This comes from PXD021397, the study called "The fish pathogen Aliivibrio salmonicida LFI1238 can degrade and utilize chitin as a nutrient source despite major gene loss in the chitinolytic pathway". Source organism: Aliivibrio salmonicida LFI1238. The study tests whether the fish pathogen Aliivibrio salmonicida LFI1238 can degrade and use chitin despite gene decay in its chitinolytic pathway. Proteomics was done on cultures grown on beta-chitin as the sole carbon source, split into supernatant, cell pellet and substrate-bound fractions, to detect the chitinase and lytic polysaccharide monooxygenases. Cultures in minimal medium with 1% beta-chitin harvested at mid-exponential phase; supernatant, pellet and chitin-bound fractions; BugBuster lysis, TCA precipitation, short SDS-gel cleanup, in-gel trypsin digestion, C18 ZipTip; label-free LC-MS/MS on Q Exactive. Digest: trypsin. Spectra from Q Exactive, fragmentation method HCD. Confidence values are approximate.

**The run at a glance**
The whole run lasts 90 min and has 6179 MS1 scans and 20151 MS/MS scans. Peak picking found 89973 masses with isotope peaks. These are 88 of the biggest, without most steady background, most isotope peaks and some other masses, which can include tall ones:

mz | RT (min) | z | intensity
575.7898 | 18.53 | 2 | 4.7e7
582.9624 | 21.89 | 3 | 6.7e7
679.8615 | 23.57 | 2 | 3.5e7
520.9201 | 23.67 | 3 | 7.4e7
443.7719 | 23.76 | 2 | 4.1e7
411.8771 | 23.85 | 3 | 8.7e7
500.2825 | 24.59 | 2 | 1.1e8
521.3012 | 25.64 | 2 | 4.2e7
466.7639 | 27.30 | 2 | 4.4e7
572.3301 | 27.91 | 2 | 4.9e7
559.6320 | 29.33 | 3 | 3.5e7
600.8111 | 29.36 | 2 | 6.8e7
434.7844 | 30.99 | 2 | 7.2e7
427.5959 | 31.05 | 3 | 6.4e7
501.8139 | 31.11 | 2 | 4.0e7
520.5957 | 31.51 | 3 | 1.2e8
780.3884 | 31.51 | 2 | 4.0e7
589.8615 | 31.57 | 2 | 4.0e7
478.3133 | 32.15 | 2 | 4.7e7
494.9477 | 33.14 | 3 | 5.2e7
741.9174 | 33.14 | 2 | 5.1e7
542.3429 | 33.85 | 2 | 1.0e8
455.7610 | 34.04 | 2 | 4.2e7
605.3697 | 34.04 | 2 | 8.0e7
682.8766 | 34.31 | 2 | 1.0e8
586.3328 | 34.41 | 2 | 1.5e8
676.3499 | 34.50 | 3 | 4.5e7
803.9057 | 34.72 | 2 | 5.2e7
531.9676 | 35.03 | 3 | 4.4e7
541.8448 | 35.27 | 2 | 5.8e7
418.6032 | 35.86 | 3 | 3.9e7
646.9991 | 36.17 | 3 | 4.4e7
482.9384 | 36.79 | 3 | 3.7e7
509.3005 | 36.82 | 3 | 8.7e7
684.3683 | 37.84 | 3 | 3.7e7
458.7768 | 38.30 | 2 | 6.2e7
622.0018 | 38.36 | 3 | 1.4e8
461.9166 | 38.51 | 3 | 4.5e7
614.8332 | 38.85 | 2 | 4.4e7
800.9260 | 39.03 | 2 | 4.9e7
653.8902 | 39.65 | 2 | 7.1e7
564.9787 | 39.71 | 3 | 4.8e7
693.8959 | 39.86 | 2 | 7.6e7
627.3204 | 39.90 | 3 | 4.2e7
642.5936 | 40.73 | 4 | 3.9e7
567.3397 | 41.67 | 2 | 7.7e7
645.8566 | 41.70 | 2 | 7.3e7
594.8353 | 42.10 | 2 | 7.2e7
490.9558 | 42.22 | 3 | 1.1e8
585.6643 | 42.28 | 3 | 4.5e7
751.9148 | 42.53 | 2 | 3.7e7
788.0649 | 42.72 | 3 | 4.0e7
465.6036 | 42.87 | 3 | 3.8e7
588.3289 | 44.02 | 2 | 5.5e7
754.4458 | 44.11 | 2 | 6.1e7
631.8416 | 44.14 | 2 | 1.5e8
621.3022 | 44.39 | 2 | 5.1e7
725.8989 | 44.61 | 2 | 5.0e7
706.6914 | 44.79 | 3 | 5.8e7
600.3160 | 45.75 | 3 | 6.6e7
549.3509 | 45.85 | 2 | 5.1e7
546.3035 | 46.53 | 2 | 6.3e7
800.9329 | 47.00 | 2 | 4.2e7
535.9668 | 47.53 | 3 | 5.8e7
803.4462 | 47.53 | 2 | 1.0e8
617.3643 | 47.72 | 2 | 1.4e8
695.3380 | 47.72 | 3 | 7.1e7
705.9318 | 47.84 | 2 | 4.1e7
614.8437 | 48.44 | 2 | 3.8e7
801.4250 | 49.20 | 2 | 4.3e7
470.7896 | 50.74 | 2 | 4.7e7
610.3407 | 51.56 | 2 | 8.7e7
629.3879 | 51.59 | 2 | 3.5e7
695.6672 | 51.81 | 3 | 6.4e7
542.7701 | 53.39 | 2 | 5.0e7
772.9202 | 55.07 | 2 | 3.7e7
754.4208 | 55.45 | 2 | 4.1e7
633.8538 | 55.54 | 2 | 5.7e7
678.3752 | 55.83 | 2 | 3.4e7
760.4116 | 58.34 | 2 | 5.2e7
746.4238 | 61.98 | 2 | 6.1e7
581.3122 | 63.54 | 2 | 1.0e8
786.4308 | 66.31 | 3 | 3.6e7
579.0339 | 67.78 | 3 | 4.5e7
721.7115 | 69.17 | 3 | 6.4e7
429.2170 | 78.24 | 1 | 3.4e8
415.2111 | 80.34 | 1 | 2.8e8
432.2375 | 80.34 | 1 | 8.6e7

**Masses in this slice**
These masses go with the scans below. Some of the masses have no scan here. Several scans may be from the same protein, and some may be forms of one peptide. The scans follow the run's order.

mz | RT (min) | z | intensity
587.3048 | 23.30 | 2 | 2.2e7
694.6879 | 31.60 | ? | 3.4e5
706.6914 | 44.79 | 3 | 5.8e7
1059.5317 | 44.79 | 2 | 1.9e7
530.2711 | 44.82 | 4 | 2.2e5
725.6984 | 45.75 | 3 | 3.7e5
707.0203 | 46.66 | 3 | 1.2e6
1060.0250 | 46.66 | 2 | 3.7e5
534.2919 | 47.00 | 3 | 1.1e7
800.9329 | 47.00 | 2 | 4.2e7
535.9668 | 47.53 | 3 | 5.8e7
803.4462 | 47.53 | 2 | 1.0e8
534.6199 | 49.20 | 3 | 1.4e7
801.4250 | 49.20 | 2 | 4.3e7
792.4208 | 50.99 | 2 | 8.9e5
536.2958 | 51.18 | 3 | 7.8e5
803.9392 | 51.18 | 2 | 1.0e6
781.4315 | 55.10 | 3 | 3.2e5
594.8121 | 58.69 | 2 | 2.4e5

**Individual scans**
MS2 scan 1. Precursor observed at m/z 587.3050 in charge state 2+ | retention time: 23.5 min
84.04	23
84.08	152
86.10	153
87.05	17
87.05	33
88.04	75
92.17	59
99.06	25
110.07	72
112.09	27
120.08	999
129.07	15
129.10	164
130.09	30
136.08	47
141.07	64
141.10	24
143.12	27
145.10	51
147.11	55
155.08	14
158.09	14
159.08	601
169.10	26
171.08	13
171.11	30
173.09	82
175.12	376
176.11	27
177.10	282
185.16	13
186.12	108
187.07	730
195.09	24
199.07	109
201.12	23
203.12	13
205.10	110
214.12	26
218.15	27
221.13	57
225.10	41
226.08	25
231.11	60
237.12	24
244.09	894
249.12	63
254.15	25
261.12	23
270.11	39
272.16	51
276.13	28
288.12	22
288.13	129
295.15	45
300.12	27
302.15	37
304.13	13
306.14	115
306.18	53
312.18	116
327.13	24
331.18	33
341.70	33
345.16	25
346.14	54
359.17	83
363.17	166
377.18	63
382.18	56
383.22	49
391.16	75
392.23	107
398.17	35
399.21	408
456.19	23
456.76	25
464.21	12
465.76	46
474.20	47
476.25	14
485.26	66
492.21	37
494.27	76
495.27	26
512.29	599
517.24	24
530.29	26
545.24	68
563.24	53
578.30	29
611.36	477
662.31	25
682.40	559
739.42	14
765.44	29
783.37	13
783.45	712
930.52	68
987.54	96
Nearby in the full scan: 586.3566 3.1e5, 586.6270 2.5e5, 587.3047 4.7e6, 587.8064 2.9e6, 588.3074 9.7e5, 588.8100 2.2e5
Annotated peaks: 175.12 y1 +R, 312.18 y2 +H, 399.21 y3 +S, 512.29 y4 +I, 611.36 y5 +V, 306.18 y5^2, 682.40 y6 +A, 341.70 y6^2, 783.45 y7 +T, 392.23 y7^2, 930.52 y8 +F, 465.76 y8^2, 987.54 y9 +G, 494.27 y9^2, 187.07 b2 +DA, 244.09 b3 +G, 391.16 b4 +F, 492.21 b5 +T, 563.24 b6 +A, 662.31 b7 +V, 158.09 y1-17, 295.15 y2-17, 382.18 y3-17, 495.27 y4-17, 765.44 y7-18, 383.22 y7-18^2, 456.76 y8-18^2, 485.26 y9-18^2, 226.08 b3-18, 474.20 b5-18, 545.24 b6-18, 88.04 a1, 159.08 a2, 363.17 a4, 464.21 a5, 578.30 prec-18^2, 129.07 int. AG, 143.12 int. AV-28, 145.10 int. TA-28, 155.08 int. TA-18, 171.11 int. AV, 173.09 int. TA, 177.10 int. GF-28, 201.12 int. IS, 205.10 int. GF, 221.13 int. FT-28, 225.10 int. SH, 231.11 int. FT-18, 249.12 int. FT, 254.15 int. TAV-18, 272.16 int. TAV, 276.13 int. AGF, 288.13 int. GFT-18, 306.14 int. GFT, 377.18 int. AGFT, 86.10 L/I immonium, 110.07 H immonium, 112.09 R-17 immonium, 120.08 F immonium
Best candidate: DAGFTAVISHR (confident)

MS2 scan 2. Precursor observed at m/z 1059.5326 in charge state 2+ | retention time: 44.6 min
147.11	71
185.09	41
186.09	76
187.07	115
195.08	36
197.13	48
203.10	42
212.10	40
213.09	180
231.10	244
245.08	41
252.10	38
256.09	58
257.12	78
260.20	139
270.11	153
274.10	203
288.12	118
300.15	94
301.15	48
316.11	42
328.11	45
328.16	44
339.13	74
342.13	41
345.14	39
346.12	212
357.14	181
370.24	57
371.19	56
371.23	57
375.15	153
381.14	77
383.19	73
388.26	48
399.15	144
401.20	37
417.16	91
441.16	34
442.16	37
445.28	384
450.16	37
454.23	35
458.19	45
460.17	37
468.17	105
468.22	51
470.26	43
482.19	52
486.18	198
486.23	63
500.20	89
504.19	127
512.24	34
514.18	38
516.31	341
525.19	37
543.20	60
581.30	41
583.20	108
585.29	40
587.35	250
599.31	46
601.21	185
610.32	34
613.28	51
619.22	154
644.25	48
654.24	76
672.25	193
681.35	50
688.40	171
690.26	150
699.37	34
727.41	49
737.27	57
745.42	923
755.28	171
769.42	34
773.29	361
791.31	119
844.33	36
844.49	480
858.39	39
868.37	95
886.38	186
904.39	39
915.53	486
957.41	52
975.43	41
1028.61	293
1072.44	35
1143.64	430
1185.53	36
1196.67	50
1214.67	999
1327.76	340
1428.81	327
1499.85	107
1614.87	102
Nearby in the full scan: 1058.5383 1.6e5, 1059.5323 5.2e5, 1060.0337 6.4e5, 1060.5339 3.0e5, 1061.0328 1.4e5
Annotated peaks: 147.11 y1 +K, 260.20 y2 +I, 388.26 y3 +Q, 445.28 y4 +G, 516.31 y5 +A, 587.35 y6 +A, 688.40 y7 +T, 745.42 y8 +G, 844.49 y9 +V, 915.53 y10 +A, 1028.61 y11 +L, 1143.64 y12 +D, 1214.67 y13 +A, 1327.76 y14 +I, 1428.81 y15 +T, 1499.85 y16 +A, 1614.87 y17 +D, 274.10 b3 +SGE, 375.15 b4 +T, 504.19 b5 +E, 619.22 b6 +D, 690.26 b7 +A, 791.31 b8 +T, 904.39 b9 +I, 975.43 b10 +A, 370.24 y3-18, 371.23 y3-17, 727.41 y8-18, 1196.67 y13-18, 256.09 b3-18, 357.14 b4-18, 486.18 b5-18, 601.21 b6-18, 672.25 b7-18, 773.29 b8-18, 886.38 b9-18, 957.41 b10-18, 1072.44 b11-18, 1185.53 b12-18, 186.09 int. GQ, 187.07 int. GE, 203.10 int. ET-28, 213.09 int. ET-18, 231.10 int. ET, 245.08 int. ED, 257.12 int. AGQ, 270.11 int. GET-18, 288.12 int. GET, 300.15 int. IAD, 301.15 int. GTAA, 316.11 int. EDA, 328.11 int. TED-18, 328.16 int. AAGQ, 346.12 int. TED, 371.19 int. ADLA, 401.20 int. DATI, 417.16 int. GETE
Best candidate: SGETEDATIADLAVGTAAGQIK (confident)

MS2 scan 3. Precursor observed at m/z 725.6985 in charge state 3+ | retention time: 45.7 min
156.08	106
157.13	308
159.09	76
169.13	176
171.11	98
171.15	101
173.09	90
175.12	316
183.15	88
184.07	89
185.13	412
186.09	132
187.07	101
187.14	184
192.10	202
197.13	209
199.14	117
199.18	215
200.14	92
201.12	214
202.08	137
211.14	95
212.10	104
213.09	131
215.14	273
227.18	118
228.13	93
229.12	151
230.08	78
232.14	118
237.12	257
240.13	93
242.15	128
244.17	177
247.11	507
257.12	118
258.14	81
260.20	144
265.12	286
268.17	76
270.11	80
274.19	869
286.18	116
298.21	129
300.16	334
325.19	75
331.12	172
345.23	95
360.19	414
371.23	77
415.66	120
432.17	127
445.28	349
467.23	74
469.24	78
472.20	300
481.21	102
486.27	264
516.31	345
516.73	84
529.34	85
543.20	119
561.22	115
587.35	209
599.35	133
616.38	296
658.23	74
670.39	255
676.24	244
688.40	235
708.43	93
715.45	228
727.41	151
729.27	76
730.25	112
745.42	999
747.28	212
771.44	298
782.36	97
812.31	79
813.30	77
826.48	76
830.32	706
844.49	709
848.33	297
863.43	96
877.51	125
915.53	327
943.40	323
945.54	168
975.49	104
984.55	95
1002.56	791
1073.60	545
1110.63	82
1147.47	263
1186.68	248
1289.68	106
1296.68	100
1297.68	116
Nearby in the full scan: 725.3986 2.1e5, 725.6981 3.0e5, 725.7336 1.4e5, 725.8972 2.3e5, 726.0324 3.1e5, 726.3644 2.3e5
Compared with scan 2, this peptide measures about 57.02 Da heavier. Recurring here: scan 2's y2, y4, y5, y6, y7, y8, y9 and y10. Moved by the same mass: that scan's b3 to 331.12, b4 to 432.17, b5 to 561.22, b6 to 676.24, b7 to 747.28.
Annotated peaks: 260.20 y2 +IK, 445.28 y4 +GQ, 516.31 y5 +A, 587.35 y6 +A, 688.40 y7 +T, 745.42 y8 +G, 844.49 y9 +V, 915.53 y10 +A, 202.08 b2 +[Carbamidomethyl]-SG, 331.12 b3 +E, 432.17 b4 +T, 561.22 b5 +E, 676.24 b6 +D, 747.28 b7 +A, 848.33 b8 +T, 1147.47 b11 +IAD, 371.23 y3-17, 670.39 y7-18, 727.41 y8-18, 826.48 y9-18, 184.07 b2-18, 543.20 b5-18, 658.23 b6-18, 729.27 b7-18, 830.32 b8-18, 943.40 b9-18, 228.13 int. AVG, 240.13 int. VGT-18, 257.12 int. AGQ, 258.14 int. VGT, 268.17 int. ATI-18, 286.18 int. ATI, 300.16 int. IAD
Best candidate: [Carbamidomethyl]-SGETEDATIADLAVGTAAGQIK (leaning)

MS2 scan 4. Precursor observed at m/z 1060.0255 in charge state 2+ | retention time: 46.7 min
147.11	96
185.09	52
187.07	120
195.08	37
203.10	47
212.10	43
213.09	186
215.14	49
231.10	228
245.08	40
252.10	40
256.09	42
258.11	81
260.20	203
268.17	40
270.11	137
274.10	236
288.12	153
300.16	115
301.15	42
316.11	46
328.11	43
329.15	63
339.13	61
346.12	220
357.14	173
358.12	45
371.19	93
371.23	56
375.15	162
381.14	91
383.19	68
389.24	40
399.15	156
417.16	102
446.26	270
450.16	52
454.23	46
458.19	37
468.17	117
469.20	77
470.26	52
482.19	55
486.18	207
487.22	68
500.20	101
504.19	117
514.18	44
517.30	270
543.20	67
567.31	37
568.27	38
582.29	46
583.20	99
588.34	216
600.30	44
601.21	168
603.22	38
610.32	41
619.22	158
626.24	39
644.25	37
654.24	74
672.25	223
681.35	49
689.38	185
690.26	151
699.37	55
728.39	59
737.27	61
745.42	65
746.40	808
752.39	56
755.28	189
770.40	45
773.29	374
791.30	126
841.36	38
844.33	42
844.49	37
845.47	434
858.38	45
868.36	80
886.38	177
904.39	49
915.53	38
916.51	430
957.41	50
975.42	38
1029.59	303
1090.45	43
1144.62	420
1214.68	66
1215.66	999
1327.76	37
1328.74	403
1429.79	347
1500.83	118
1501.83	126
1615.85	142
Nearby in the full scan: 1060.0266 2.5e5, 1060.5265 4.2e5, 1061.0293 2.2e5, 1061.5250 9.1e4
Compared with scan 2, the neutral mass is about 0.99 Da heavier. The peaks in common include that scan's b5, b6, b7, b8, b9, b10, y1 and y2. Moved by the same mass: that scan's y3 to 389.24, y4 to 446.26, y5 to 517.30, y6 to 588.34, y7 to 689.38.
Annotated peaks: 147.11 y1 +K, 260.20 y2 +I, 389.24 y3 +Q[Deamidated], 446.26 y4 +G, 517.30 y5 +A, 588.34 y6 +A, 689.38 y7 +T, 746.40 y8 +G, 845.47 y9 +V, 916.51 y10 +A, 1029.59 y11 +L, 1144.62 y12 +D, 1215.66 y13 +A, 1328.74 y14 +I, 1429.79 y15 +T, 1500.83 y16 +A, 1615.85 y17 +D, 274.10 b3 +SGE, 375.15 b4 +T, 504.19 b5 +E, 619.22 b6 +D, 690.26 b7 +A, 791.30 b8 +T, 904.39 b9 +I, 975.42 b10 +A, 1090.45 b11 +D, 371.23 y3-18, 728.39 y8-18, 256.09 b3-18, 357.14 b4-18, 486.18 b5-18, 601.21 b6-18, 672.25 b7-18, 773.29 b8-18, 886.38 b9-18, 957.41 b10-18, 187.07 int. GE, 203.10 int. ET-28, 213.09 int. ET-18, 215.14 int. TI, 231.10 int. ET, 245.08 int. ED, 258.11 int. AGQ[Deamidated], 270.11 int. GET-18, 288.12 int. GET, 300.16 int. IAD, 301.15 int. GTAA, 316.11 int. EDA, 328.11 int. TED-18, 329.15 int. AAGQ[Deamidated], 346.12 int. TED, 371.19 int. ADLA, 417.16 int. GETE, 1501.83 y16 iso1
Best candidate: SGETEDATIADLAVGTAAGQ[Deamidated]IK (confident)

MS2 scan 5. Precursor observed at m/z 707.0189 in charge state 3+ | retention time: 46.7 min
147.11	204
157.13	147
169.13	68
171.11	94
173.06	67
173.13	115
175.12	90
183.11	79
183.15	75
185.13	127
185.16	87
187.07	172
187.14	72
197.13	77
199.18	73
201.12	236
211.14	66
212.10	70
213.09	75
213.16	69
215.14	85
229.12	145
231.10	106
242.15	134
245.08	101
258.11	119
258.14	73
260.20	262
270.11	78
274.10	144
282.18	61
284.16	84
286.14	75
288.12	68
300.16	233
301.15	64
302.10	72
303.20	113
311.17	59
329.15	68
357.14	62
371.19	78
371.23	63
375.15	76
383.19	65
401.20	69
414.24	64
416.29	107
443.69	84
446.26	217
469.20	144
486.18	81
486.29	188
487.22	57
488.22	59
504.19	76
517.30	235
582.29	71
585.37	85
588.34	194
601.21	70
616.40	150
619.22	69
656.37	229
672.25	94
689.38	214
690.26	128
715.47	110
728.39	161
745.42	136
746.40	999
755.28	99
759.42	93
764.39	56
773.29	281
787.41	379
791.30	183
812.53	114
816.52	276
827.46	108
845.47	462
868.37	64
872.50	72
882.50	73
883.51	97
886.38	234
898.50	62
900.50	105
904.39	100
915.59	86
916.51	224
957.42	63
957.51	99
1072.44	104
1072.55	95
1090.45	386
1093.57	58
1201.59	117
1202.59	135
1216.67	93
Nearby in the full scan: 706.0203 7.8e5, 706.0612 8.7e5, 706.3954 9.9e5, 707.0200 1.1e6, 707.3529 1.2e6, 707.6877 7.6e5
The same neutral mass as scan 4, at another charge and at about the same time. The peaks in common include that scan's y2, y4, y5, y6, y7, y8, y9 and y10.
Annotated peaks: 147.11 y1 +K, 260.20 y2 +I, 446.26 y4 +GQ[Deamidated], 517.30 y5 +A, 588.34 y6 +A, 689.38 y7 +T, 746.40 y8 +G, 845.47 y9 +V, 916.51 y10 +A, 274.10 b3 +SGE, 375.15 b4 +T, 504.19 b5 +E, 619.22 b6 +D, 690.26 b7 +A, 791.30 b8 +T, 904.39 b9 +I, 1090.45 b11 +AD, 371.23 y3-18, 728.39 y8-18, 827.46 y9-18, 414.24 y9-18^2, 898.50 y10-18, 357.14 b4-18, 486.18 b5-18, 601.21 b6-18, 672.25 b7-18, 773.29 b8-18, 886.38 b9-18, 957.42 b10-18, 1072.44 b11-18, 157.13 int. IA-28, 171.11 int. AV, 185.13 int. IA, 187.07 int. GE, 187.14 int. TI-28, 197.13 int. TI-18, 201.12 int. DL-28, 213.09 int. ET-18, 215.14 int. TI, 229.12 int. DL, 231.10 int. ET, 245.08 int. ED, 258.11 int. AGQ[Deamidated], 258.14 int. VGT, 270.11 int. GET-18, 288.12 int. GET, 300.16 int. IAD, 301.15 int. GTAA, 329.15 int. AAGQ[Deamidated], 371.19 int. ADLA, 401.20 int. DATI
Best candidate: SGETEDATIADLAVGTAAGQ[Deamidated]IK (fairly confident)

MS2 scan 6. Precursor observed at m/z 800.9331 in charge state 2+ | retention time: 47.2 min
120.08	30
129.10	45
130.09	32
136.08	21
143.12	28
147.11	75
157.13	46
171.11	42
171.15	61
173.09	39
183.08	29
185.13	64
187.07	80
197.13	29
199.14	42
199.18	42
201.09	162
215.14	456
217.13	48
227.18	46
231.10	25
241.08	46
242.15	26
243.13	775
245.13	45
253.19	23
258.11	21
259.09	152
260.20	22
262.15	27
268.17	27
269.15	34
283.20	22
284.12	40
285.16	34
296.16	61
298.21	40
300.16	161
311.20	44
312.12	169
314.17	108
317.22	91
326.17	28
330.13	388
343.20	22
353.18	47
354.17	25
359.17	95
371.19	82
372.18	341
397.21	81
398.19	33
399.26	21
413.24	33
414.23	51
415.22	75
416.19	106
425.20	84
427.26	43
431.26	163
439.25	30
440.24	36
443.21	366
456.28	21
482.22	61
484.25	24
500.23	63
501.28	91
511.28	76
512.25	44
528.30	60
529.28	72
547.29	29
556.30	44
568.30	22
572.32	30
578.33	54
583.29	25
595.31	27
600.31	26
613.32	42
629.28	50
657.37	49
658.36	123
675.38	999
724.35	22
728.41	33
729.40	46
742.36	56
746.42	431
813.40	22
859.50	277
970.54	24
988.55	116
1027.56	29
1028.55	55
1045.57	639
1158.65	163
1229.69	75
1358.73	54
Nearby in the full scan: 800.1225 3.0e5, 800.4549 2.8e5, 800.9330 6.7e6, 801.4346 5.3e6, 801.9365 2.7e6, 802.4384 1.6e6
Annotated peaks: 147.11 y1 +K, 260.20 y2 +L, 317.22 y3 +G, 431.26 y4 +N, 578.33 y5 +F, 675.38 y6 +P, 746.42 y7 +A, 859.50 y8 +L, 988.55 y9 +E, 1045.57 y10 +G, 1158.65 y11 +L, 1229.69 y12 +A, 1358.73 y13 +E, 243.13 b2 +IE, 372.18 b3 +E, 443.21 b4 +A, 556.30 b5 +L, 613.32 b6 +G, 742.36 b7 +E, 129.10 y1-18, 130.09 y1-17, 414.23 y4-17, 658.36 y6-17, 729.40 y7-17, 970.54 y9-18, 1027.56 y10-18, 1028.55 y10-17, 354.17 b3-18, 425.20 b4-18, 595.31 b6-18, 724.35 b7-18, 215.14 a2, 415.22 a4, 528.30 a5, 143.12 int. LG-28, 157.13 int. AL-28, 171.11 int. LG, 173.09 int. EA-28, 183.08 int. EA-18, 185.13 int. AL, 187.07 int. GE, 201.09 int. EA, 217.13 int. PF-28, 231.10 int. EE-28, 241.08 int. EE-18, 242.15 int. ALG, 245.13 int. PF, 259.09 int. EE, 285.16 int. NGL, 296.16 int. EAL-18, 300.16 int. LGE, 312.12 int. EEA-18, 314.17 int. EAL, 330.13 int. EEA, 359.17 int. PFN, 371.19 int. EALG, 413.24 int. LGEL, 416.19 int. PFNG, 529.28 int. PFNGL, 120.08 F immonium
Best candidate: IEEALGELAPFNGLK (confident)

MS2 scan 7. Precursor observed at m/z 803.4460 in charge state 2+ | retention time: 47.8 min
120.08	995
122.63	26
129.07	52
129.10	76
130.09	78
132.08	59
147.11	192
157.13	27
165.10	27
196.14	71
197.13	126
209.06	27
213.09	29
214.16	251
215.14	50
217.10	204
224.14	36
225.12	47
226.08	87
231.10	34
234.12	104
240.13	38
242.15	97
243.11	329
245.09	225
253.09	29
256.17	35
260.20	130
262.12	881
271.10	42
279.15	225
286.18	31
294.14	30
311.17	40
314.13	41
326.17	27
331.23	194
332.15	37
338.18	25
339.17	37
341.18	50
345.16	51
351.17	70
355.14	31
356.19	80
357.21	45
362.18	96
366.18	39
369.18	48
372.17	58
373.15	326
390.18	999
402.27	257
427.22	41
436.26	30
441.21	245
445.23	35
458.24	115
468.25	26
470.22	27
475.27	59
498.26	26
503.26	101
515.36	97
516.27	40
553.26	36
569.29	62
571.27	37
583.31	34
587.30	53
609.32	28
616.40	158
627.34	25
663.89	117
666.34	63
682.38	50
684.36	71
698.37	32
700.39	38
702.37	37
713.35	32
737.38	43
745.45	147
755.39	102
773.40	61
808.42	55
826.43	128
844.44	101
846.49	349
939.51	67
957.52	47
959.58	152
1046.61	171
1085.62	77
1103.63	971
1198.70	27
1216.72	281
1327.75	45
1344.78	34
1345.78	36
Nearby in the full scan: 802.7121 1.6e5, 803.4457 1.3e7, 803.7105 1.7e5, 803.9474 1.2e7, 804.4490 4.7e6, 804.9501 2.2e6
Annotated peaks: 147.11 y1 +K, 260.20 y2 +I, 331.23 y3 +A, 402.27 y4 +A, 515.36 y5 +L, 616.40 y6 +T, 745.45 y7 +E, 846.49 y8 +T, 959.58 y9 +L, 1046.61 y10 +S, 1103.63 y11 +G, 1216.72 y12 +I, 1344.78 y13 +Q, 262.12 b2 +FN, 390.18 b3 +Q, 503.26 b4 +I, 129.10 y1-18, 130.09 y1-17, 1085.62 y11-18, 1198.70 y12-18, 1327.75 y13-17, 663.89 y13-18^2, 245.09 b2-17, 372.17 b3-18, 373.15 b3-17, 234.12 a2, 362.18 a3, 475.27 a4, 197.13 int. LT-18, 213.09 int. TE-18, 214.16 int. QI-28, 215.14 int. LT, 231.10 int. TE, 242.15 int. QI, 243.11 int. NQ, 256.17 int. LAA, 286.18 int. TLA, 314.13 int. TET-18, 332.15 int. TET, 356.19 int. NQI, 357.21 int. TLAA, 445.23 int. LTET, 120.08 F immonium, 1345.78 y13 iso1
Best candidate: FNQIGSLTETLAAIK (confident)

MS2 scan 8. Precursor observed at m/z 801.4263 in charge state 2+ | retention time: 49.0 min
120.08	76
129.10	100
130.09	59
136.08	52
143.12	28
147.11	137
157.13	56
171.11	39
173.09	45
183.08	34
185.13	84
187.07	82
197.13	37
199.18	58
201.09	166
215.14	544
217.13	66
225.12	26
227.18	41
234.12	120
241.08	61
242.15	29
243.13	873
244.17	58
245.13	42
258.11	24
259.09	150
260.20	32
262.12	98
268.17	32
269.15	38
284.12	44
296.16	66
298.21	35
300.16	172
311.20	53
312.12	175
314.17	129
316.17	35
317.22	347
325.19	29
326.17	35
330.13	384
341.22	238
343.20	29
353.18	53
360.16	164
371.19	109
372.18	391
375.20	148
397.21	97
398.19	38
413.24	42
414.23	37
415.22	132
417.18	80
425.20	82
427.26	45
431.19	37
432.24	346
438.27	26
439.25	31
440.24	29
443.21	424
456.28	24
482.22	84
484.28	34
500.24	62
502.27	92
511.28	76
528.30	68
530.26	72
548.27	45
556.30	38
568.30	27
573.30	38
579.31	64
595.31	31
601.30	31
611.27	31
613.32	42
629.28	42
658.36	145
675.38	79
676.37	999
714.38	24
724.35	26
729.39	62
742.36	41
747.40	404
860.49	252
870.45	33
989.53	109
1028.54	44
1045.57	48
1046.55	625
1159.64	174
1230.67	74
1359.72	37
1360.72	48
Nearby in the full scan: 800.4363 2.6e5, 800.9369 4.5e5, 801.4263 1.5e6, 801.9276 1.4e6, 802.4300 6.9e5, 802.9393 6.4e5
Compared with scan 6, the neutral mass is about 0.99 Da heavier. The peaks in common include scan 6's b3, b4, b5, b6, b7, y1, y2 and y3. Shifted by that mass: that scan's y4 to 432.24, y5 to 579.31, y6 to 676.37, y7 to 747.40, y8 to 860.49.
Annotated peaks: 147.11 y1 +K, 260.20 y2 +L, 317.22 y3 +G, 432.24 y4 +N[Deamidated], 579.31 y5 +F, 676.37 y6 +P, 747.40 y7 +A, 860.49 y8 +L, 989.53 y9 +E, 1046.55 y10 +G, 1159.64 y11 +L, 1230.67 y12 +A, 1359.72 y13 +E, 243.13 b2 +IE, 372.18 b3 +E, 443.21 b4 +A, 556.30 b5 +L, 613.32 b6 +G, 742.36 b7 +E, 129.10 y1-18, 130.09 y1-17, 414.23 y4-18, 415.22 y4-17, 1028.54 y10-18, 225.12 b2-18, 425.20 b4-18, 595.31 b6-18, 724.35 b7-18, 215.14 a2, 528.30 a5, 143.12 int. LG-28, 157.13 int. AL-28, 171.11 int. LG, 173.09 int. EA-28, 183.08 int. EA-18, 185.13 int. AL, 187.07 int. GE, 201.09 int. EA, 217.13 int. PF-28, 241.08 int. EE-18, 242.15 int. ALG, 245.13 int. PF, 259.09 int. EE, 296.16 int. EAL-18, 300.16 int. LGE, 312.12 int. EEA-18, 314.17 int. EAL, 316.17 int. APF, 330.13 int. EEA, 360.16 int. PFN[Deamidated], 371.19 int. EALG, 413.24 int. LGEL, 417.18 int. PFN[Deamidated]G, 431.19 int. APFN[Deamidated], 530.26 int. PFN[Deamidated]GL, 120.08 F immonium, 1360.72 y13 iso1
Best candidate: IEEALGELAPFN[Deamidated]GLK (confident)

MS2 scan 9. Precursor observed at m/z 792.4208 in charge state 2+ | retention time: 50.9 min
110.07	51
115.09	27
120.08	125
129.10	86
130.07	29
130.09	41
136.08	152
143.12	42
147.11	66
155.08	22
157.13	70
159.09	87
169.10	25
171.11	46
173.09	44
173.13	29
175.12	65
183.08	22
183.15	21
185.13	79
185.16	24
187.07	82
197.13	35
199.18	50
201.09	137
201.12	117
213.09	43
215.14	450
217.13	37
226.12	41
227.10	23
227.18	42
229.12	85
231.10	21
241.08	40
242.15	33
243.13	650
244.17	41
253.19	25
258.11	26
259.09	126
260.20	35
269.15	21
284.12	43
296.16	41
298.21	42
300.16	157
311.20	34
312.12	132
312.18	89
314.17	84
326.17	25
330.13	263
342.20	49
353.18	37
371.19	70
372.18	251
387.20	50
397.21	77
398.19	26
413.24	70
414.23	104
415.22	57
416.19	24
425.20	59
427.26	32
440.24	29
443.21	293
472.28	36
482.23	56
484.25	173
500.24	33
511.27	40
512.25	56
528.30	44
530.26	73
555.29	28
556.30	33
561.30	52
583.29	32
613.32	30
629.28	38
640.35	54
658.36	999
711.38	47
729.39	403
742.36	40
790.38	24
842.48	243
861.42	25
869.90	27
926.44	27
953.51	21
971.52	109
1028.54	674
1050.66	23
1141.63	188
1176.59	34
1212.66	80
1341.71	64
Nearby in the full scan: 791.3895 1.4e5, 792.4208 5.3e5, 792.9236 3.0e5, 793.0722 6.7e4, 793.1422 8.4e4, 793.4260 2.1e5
Against scan 6, this peptide measures about 17.02 Da lighter. Shared peaks include scan 6's b2, b3, b4, b5, b6, b7, y1 and y2. Shifted by that mass: scan 6's y4 to 414.23, y5 to 561.30, y6 to 658.36, y7 to 729.39, y8 to 842.48.
Annotated peaks: 147.11 y1 +K, 260.20 y2 +L, 414.23 y4 +N[Ammonia-loss]G, 561.30 y5 +F, 658.36 y6 +P, 729.39 y7 +A, 842.48 y8 +L, 971.52 y9 +E, 1028.54 y10 +G, 1141.63 y11 +L, 1212.66 y12 +A, 1341.71 y13 +E, 243.13 b2 +IE, 372.18 b3 +E, 443.21 b4 +A, 556.30 b5 +L, 613.32 b6 +G, 742.36 b7 +E, 129.10 y1-18, 130.09 y1-17, 397.21 y4-17, 953.51 y9-18, 425.20 b4-18, 215.14 a2, 415.22 a4, 528.30 a5, 143.12 int. LG-28, 157.13 int. AL-28, 169.10 int. AP, 171.11 int. LG, 173.09 int. EA-28, 183.08 int. EA-18, 185.13 int. AL, 187.07 int. GE, 201.09 int. EA, 231.10 int. EE-28, 241.08 int. EE-18, 242.15 int. ALG, 259.09 int. EE, 296.16 int. EAL-18, 300.16 int. LGE, 312.12 int. EEA-18, 314.17 int. EAL, 330.13 int. EEA, 371.19 int. EALG, 413.24 int. LGEL, 512.25 int. PFN[Ammonia-loss]GL, 120.08 F immonium
Best candidate: IEEALGELAPFN[Ammonia-loss]GLK (leaning)

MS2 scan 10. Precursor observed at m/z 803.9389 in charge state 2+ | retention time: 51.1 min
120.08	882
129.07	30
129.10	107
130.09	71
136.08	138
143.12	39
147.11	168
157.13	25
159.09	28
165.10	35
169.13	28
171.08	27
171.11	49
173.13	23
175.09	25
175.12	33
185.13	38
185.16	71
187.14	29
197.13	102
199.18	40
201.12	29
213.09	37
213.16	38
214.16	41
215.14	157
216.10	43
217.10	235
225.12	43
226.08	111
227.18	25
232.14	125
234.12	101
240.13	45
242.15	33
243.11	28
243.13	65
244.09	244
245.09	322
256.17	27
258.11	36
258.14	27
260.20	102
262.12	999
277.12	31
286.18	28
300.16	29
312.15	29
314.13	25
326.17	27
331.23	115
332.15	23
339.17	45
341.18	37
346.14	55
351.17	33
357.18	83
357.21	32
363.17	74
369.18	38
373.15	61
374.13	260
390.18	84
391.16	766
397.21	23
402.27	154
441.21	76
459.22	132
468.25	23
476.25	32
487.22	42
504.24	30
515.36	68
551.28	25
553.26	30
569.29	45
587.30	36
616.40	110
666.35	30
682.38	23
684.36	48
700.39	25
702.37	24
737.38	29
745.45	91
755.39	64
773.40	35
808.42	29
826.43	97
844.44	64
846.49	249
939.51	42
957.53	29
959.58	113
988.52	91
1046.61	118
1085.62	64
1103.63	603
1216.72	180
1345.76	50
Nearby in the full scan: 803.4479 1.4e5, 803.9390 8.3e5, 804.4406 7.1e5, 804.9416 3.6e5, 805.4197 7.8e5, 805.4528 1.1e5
Relative to scan 7, this peptide measures about 0.99 Da heavier. Recurring here: that scan's y5, y6, y7, y8, y9, y10, y11 and y12. Shifted by that mass: that scan's b3 to 391.16, b4 to 504.24, y13 to 1345.76.
Annotated peaks: 147.11 y1 +K, 260.20 y2 +I, 331.23 y3 +A, 402.27 y4 +A, 515.36 y5 +L, 616.40 y6 +T, 745.45 y7 +E, 846.49 y8 +T, 959.58 y9 +L, 1046.61 y10 +S, 1103.63 y11 +G, 1216.72 y12 +I, 1345.76 y13 +Q[Deamidated], 262.12 b2 +FN, 391.16 b3 +Q[Deamidated], 504.24 b4 +I, 129.10 y1-18, 130.09 y1-17, 1085.62 y11-18, 245.09 b2-17, 373.15 b3-18, 374.13 b3-17, 487.22 b4-17, 234.12 a2, 363.17 a3, 476.25 a4, 143.12 int. IG-28, 157.13 int. LA-28, 171.11 int. IG, 173.13 int. SL-28, 185.13 int. LA, 187.14 int. LT-28, 197.13 int. LT-18, 201.12 int. SL, 215.14 int. LT, 216.10 int. NQ[Deamidated]-28, 240.13 int. IGS-18, 243.13 int. Q[Deamidated]I, 244.09 int. NQ[Deamidated], 256.17 int. LAA, 258.14 int. IGS, 286.18 int. TLA, 300.16 int. Q[Deamidated]IG, 314.13 int. TET-18, 332.15 int. TET, 357.18 int. NQ[Deamidated]I, 357.21 int. TLAA, 120.08 F immonium
Best candidate: FNQ[Deamidated]IGSLTETLAAIK (confident)

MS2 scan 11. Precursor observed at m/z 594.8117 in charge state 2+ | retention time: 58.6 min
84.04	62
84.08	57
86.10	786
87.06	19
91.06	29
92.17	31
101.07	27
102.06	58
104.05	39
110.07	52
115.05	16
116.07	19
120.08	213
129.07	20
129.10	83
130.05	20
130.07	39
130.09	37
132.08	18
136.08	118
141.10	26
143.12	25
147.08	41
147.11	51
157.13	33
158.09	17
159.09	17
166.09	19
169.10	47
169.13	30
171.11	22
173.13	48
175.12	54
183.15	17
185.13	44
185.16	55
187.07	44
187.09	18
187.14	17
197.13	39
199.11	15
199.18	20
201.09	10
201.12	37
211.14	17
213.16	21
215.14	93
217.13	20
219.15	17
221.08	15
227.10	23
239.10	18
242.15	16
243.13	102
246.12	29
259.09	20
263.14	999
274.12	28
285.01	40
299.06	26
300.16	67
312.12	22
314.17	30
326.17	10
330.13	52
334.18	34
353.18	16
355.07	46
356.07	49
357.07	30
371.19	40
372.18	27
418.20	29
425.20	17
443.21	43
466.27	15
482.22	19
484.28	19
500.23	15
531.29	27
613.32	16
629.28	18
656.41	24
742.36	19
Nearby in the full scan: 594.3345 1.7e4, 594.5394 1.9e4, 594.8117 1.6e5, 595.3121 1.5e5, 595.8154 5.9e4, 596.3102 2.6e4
Against scan 6, the neutral mass is about 412.24 Da lighter. The peaks in common include scan 6's b2, b3, b4, b6 and b7. Shifted by that mass: scan 6's y5 to 166.09 (y1 here), y6 to 263.14 (y2 here), y7 to 334.18 (y3 here).
Annotated peaks: 166.09 y1 +F, 263.14 y2 +P, 334.18 y3 +A, 243.13 b2 +IE, 372.18 b3 +E, 443.21 b4 +A, 613.32 b6 +LG, 742.36 b7 +E, 425.20 b4-18, 215.14 a2, 141.10 int. AP-28, 143.12 int. LG-28, 157.13 int. AL-28, 169.10 int. AP, 171.11 int. LG, 185.13 int. AL, 187.07 int. GE, 201.09 int. EA, 242.15 int. ALG, 259.09 int. EE, 300.16 int. LGE, 312.12 int. EEA-18, 314.17 int. EAL, 330.13 int. EEA, 371.19 int. EALG, 84.04 E-18 immonium, 86.10 L/I immonium, 102.06 E immonium, 120.08 F immonium
Best candidate: IEEALGELAPF (confident)

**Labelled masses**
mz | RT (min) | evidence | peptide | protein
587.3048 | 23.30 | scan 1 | DAGFTAVISHR | eno
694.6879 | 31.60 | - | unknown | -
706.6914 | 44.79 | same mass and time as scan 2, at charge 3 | SGETEDATIADLAVGTAAGQIK | eno
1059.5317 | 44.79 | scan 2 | SGETEDATIADLAVGTAAGQIK | eno
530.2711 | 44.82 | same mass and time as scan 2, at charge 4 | SGETEDATIADLAVGTAAGQIK | eno
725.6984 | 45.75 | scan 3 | [Carbamidomethyl]-SGETEDATIADLAVGTAAGQIK (uncertain) | eno, if the peptide is right
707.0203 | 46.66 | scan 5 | SGETEDATIADLAVGTAAGQ[Deamidated]IK | eno
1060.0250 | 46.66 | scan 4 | SGETEDATIADLAVGTAAGQ[Deamidated]IK | eno
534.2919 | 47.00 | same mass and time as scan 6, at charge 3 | IEEALGELAPFNGLK | eno
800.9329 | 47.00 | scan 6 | IEEALGELAPFNGLK | eno
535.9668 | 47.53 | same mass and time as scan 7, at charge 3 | FNQIGSLTETLAAIK | eno
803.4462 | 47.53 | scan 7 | FNQIGSLTETLAAIK | eno
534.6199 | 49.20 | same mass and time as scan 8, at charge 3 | IEEALGELAPFN[Deamidated]GLK | eno
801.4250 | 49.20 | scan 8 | IEEALGELAPFN[Deamidated]GLK | eno
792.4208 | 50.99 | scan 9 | IEEALGELAPFN[Ammonia-loss]GLK (uncertain) | eno, if the peptide is right
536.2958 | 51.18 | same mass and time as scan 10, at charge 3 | FNQ[Deamidated]IGSLTETLAAIK | eno
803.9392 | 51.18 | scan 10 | FNQ[Deamidated]IGSLTETLAAIK | eno
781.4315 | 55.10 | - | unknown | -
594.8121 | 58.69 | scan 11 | IEEALGELAPF | eno

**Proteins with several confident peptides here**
- Scans 1, 2, 4, 5, 6, 7, 8, 10 and 11: 5 peptides of Enolase (eno, B6EKL8). These scans cover residues 344-358, 362-394 and 413-427 of its 432 residues. Scans 3 and 9 may belong here too.